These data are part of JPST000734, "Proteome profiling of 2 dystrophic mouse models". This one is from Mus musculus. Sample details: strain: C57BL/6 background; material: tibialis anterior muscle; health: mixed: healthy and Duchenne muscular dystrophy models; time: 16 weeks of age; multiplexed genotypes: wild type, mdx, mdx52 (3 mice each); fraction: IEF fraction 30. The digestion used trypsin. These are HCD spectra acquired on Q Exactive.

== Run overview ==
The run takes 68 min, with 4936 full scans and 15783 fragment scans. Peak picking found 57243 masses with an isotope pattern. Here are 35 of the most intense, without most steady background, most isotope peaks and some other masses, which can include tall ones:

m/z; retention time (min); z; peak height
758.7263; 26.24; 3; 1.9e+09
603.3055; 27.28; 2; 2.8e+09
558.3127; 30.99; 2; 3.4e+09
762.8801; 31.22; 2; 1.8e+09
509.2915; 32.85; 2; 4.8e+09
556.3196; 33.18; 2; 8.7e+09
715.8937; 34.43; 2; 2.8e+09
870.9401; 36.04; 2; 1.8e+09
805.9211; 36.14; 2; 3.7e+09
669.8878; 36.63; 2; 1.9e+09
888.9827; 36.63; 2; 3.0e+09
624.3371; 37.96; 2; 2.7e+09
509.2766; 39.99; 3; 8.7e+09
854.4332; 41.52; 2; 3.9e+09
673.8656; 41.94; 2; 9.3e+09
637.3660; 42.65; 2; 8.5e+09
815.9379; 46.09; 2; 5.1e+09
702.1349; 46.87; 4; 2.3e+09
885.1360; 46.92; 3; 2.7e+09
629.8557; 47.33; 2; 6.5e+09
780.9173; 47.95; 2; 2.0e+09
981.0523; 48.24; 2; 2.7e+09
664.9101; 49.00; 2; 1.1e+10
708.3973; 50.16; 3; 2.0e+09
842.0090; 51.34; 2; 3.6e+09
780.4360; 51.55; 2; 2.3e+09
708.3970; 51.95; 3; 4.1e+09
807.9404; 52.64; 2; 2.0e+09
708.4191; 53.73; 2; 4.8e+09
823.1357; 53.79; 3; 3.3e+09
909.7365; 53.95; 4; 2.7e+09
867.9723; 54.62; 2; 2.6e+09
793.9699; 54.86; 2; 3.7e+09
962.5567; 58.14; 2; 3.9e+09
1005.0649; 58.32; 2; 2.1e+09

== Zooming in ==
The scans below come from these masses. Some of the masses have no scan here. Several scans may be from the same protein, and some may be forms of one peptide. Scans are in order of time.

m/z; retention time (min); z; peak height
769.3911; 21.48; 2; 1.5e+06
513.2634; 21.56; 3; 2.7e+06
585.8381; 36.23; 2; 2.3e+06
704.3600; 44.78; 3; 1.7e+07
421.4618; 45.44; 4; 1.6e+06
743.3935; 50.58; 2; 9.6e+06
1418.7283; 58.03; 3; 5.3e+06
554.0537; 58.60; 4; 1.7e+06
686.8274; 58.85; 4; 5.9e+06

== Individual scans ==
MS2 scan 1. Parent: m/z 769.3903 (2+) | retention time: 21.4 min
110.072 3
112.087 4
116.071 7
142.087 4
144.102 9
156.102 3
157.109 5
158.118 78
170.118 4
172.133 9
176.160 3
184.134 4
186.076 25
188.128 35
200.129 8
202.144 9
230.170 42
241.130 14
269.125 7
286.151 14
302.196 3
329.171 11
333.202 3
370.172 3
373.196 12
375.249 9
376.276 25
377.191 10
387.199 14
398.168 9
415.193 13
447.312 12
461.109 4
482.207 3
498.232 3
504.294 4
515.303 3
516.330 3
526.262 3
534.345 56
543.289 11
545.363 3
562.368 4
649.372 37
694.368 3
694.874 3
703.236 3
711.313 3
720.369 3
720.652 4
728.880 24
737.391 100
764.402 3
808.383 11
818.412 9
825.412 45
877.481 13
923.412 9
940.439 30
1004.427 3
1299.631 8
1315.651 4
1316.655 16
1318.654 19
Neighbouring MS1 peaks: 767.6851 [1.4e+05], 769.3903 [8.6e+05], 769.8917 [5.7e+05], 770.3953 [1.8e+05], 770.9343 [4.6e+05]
Interpreted peaks: y_1 +K[TMT6plex] = 376.276; y_2 +A = 447.312; y_3 +S = 534.345; y_4 +D = 649.372; y_5 +D = 764.402; y_6 +L = 877.481; b_2 +RE = 286.151; b_3 +E = 415.193; b_8 = 1004.427; y_3-H2O = 516.330; b_2-NH3 = 269.125; b_3-NH3 = 398.168; b_4-CH4SO = 498.232; b_7-CH4SO = 825.412; b_8-CH4SO = 940.439; a_3 = 387.199; parent-CH4SO++ = 737.391; imm(R-NH3) = 112.087; cleaved tag = 230.170
Interpretation: REEM[Oxidation]VLDDSAK[TMT6plex] - 99%
Source protein: Sarcoplasmic/endoplasmic reticulum calcium ATPase 1 (Atp2a1, Q8R429)

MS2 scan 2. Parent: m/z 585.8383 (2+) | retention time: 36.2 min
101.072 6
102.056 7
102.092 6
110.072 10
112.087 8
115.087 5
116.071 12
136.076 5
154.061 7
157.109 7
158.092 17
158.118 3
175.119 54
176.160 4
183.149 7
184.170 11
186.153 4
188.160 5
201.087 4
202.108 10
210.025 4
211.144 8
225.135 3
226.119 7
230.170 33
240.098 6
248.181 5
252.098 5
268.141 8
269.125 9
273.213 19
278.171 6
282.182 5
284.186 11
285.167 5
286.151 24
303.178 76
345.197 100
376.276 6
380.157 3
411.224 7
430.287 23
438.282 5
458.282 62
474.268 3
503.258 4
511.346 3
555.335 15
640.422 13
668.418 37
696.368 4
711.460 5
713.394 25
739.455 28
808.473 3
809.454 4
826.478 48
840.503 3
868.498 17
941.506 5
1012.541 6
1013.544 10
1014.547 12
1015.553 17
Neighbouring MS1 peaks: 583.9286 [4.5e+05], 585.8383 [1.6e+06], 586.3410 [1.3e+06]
Interpreted peaks: y_1 +R = 175.119; y_2 +Q = 303.178; y_4 +AE = 503.258; y_6 +PL = 713.394; y_7 +L = 826.478; b_1 +[TMT6plex]-D = 345.197; b_2 +L = 458.282; b_3 +P = 555.335; b_4 +L = 668.418; b_5 +A = 739.455; b_6 +E = 868.498; y_1-H2O = 157.109; y_1-NH3 = 158.092; y_2-H2O = 285.167; y_2-NH3 = 286.151; y_6-NH3 = 696.368; y_7-H2O = 808.473; y_7-NH3 = 809.454; a_2 = 430.287; a_4 = 640.422; a_5 = 711.460; a_6 = 840.503; internal LP-CO = 183.149; internal AE = 201.087; internal LP = 211.144; internal PLA = 282.182; internal PLAE = 411.224; imm(Q) = 101.072; imm(E) = 102.056; imm(R-NH3) = 112.087; cleaved tag = 230.170
Interpretation: [TMT6plex]-DLPLAEQR - 99%
Source protein: Sarcoplasmic/endoplasmic reticulum calcium ATPase 1 (Atp2a1, Q8R429)

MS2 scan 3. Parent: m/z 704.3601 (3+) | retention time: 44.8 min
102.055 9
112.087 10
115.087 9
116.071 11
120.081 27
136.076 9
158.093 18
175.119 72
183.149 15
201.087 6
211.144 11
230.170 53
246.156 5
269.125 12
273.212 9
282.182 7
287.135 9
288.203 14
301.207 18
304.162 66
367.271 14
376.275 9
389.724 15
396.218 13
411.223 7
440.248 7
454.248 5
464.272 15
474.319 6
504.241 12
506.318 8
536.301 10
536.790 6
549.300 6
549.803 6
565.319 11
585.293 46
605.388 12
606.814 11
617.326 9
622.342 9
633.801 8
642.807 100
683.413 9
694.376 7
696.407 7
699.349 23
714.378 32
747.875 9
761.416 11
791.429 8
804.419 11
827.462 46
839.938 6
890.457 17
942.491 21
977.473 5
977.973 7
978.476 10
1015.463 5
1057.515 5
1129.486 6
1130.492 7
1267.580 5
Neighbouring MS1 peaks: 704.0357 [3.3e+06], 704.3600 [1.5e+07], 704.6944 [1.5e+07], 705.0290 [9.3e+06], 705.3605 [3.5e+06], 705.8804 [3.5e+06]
Interpreted peaks: y_1 +R = 175.119; y_2 +Q[Deamidated] = 304.162; y_4 +AE = 504.241; y_5 +L = 617.326; y_6 +P = 714.378; y_7 +L = 827.462; y_8 +D = 942.491; y_9 +D = 1057.515; b_1 +[TMT6plex]-A = 301.207; b_2 +Y = 464.272; b_3 +T = 565.319; b_4 +G = 622.342; b_5++ +R = 389.724; b_6++ +E = 454.248; b_8++ +FD = 585.293; b_9++ +D = 642.807; b_10++ +L = 699.349; b_11++ +P = 747.875; b_12++ +L = 804.419; b_13++ +A = 839.938; y_1-NH3 = 158.093; y_2-NH3 = 287.135; b_5-NH3 = 761.416; b_6-NH3 = 890.457; b_9-NH3 = 1267.580; b_9-H2O++ = 633.801; a_1 = 273.212; internal LP-CO = 183.149; internal AE = 201.087; internal LP = 211.144; internal PLA = 282.182; internal PLAE = 411.223; imm(E) = 102.055; imm(R-NH3) = 112.087; imm(F) = 120.081; imm(Y) = 136.076; cleaved tag = 230.170
Interpretation: [TMT6plex]-AYTGREFDDLPLAEQ[Deamidated]R - 99%
Source protein: Sarcoplasmic/endoplasmic reticulum calcium ATPase 1 (Atp2a1, Q8R429)

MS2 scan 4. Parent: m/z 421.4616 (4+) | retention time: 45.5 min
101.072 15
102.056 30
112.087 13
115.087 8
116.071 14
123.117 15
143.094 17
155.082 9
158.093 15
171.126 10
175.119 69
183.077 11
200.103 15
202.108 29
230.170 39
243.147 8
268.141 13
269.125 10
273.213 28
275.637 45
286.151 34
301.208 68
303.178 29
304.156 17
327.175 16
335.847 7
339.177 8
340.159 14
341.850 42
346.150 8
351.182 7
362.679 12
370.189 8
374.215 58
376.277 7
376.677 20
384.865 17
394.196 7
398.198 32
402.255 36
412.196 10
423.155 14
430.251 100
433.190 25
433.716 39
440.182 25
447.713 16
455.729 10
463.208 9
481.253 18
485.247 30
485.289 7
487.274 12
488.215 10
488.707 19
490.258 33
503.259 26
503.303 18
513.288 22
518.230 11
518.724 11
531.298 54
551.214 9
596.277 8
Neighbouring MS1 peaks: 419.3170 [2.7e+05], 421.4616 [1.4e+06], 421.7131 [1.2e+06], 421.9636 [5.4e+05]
Interpreted peaks: y_1 +R = 175.119; y_2 +Q = 303.178; y_3 +A = 374.215; y_4 +E = 503.259; y_8++ = 463.208; b_1 +[TMT6plex]-A = 301.208; b_2 +E = 430.251; b_3 +T = 531.298; y_1-NH3 = 158.093; y_2-NH3 = 286.151; y_4-H2O = 485.247; y_9-H2O++ = 518.230; y_9-NH3++ = 518.724; b_3-H2O = 513.288; a_1 = 273.213; a_2 = 402.255; a_3 = 503.303; internal QA = 200.103; internal AALE[Cation:Ca] = 423.155; imm(Q) = 101.072; imm(E) = 102.056; imm(R-NH3) = 112.087; cleaved tag = 230.170
Interpretation: [TMT6plex]-AETVQAALEEAQR with a calcium ion in place of two protons (+37.947 Da) (unlocalised) - 90%
Source protein: Laminin subunit beta-2 (Lamb2, Q61292)

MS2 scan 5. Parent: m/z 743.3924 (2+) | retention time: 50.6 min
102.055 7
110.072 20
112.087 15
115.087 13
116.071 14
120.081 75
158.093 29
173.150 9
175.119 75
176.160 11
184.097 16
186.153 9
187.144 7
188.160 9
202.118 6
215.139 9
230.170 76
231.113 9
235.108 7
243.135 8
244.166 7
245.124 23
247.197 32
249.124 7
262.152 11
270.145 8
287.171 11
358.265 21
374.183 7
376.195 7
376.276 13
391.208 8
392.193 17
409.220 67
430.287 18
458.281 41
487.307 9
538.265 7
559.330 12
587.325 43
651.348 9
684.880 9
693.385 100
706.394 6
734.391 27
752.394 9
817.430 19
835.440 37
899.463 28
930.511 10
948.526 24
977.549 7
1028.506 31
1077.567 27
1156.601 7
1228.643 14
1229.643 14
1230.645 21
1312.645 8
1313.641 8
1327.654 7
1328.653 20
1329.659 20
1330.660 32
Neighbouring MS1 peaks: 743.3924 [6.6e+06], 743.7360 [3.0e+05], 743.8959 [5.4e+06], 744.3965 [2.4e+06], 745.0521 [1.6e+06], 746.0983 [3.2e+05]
Interpreted peaks: y_1 +R = 175.119; y_2 +S = 262.152; y_3 +F = 409.220; y_4 +E = 538.265; y_5 +L = 651.348; y_6 +T = 752.394; y_7 +F = 899.463; y_8 +E = 1028.506; b_1 +[TMT6plex]-K[Succinyl] = 458.281; b_2 +E = 587.325; b_3 +F = 734.391; b_4 +T = 835.440; b_5 +L = 948.526; b_6 +E = 1077.567; y_1-NH3 = 158.093; y_2-NH3 = 245.124; y_3-H2O = 391.208; y_3-NH3 = 392.193; b_4-H2O = 817.430; b_5-H2O = 930.511; a_1 = 430.287; a_2 = 559.330; a_3 = 706.394; internal TL-CO = 187.144; internal TL = 215.139; internal FT-H2O = 231.113; internal FS = 235.108; internal LE = 243.135; internal FT = 249.124; imm(E) = 102.055; imm(R-NH3) = 112.087; imm(F) = 120.081; cleaved tag = 230.170
Interpretation: [TMT6plex]-K[Succinyl]EFTLEFSR - 90%
Source protein: Sarcoplasmic/endoplasmic reticulum calcium ATPase 1 (Atp2a1, Q8R429) (or a close relative)

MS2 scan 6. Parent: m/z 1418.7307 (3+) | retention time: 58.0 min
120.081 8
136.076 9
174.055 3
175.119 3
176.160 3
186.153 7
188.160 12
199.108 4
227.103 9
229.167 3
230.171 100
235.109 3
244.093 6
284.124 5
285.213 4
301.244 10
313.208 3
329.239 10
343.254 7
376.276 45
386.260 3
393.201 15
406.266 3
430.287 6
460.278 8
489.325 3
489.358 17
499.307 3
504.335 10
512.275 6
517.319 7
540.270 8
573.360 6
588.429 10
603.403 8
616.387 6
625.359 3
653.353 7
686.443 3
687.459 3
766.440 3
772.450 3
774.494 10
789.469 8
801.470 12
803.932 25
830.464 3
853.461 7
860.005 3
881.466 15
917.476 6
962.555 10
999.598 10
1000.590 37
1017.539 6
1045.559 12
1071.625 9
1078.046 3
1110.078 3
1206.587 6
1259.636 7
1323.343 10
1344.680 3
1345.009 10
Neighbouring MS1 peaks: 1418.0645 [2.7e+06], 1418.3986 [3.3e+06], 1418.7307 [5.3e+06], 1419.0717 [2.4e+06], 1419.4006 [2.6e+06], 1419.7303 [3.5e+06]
Interpreted peaks: y_1 +K[TMT6plex] = 376.276; y_2 +L = 489.358; y_3 +V = 588.429; y_5 +GE = 774.494; y_7 +PE = 1000.590; y_8 +A = 1071.625; b_1 +[TMT6plex]-M[Dioxidation] = 393.201; b_2 +F = 540.270; b_3 +I = 653.353; b_4 +I = 766.440; b_5 +D = 881.466; b_10-H2O++ = 803.932; b_11-H2O++ = 853.461; a_2 = 512.275; a_3 = 625.359; internal PEG = 284.124; imm(F) = 120.081; imm(Y) = 136.076; cleaved tag = 230.171
Interpretation: [TMT6plex]-M[Dioxidation]FIIDK[TMT6plex]VDGDVC[Carbamidomethyl]SLNEFSITGSTYAPEGEVLK[TMT6plex] - 40% / other - 60%
Source protein: Sarcoplasmic/endoplasmic reticulum calcium ATPase 1 (Atp2a1, Q8R429), if the peptide is right

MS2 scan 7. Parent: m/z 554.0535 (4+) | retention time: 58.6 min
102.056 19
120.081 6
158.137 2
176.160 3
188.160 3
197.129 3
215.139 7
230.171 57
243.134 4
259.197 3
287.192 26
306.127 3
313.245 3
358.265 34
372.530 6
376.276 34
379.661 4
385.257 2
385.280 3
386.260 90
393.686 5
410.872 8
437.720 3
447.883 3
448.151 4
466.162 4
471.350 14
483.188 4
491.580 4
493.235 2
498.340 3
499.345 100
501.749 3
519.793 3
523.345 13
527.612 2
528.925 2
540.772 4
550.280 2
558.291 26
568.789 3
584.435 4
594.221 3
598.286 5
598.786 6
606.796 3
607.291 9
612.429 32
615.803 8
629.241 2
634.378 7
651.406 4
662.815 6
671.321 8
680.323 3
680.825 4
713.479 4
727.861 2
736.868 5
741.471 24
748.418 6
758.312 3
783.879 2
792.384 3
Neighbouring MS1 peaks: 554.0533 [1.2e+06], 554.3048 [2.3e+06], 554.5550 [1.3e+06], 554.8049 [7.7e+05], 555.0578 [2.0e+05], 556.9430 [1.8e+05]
Interpreted peaks: -
Interpretation: no confident match

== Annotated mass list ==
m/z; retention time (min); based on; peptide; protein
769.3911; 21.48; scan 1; REEM[Oxidation]VLDDSAK[TMT6plex]; Atp2a1
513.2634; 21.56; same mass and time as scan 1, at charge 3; REEM[Oxidation]VLDDSAK[TMT6plex]; Atp2a1
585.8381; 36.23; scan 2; [TMT6plex]-DLPLAEQR; Atp2a1
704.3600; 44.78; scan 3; [TMT6plex]-AYTGREFDDLPLAEQ[Deamidated]R; Atp2a1
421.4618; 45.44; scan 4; [TMT6plex]-AETVQAALEEAQR, carrying a calcium ion in place of two protons (+37.947 Da) at an undetermined site; Lamb2
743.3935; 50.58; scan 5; [TMT6plex]-K[Succinyl]EFTLEFSR; Atp2a1 (or a close relative)
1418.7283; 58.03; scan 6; [TMT6plex]-M[Dioxidation]FIIDK[TMT6plex]VDGDVC[Carbamidomethyl]SLNEFSITGSTYAPEGEVLK[TMT6plex] (only a guess); Atp2a1, if the peptide is right
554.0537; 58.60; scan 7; no label; -
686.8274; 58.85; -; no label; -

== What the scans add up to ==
- Scans 1, 2, 3 and 5: 4 peptides of Sarcoplasmic/endoplasmic reticulum calcium ATPase 1 (Atp2a1, Q8R429). These scans cover residues 481-489, 573-583 and 652-667 of its 994 residues. 1 of the peptides could also come from a close relative. Scan 6 may belong here too.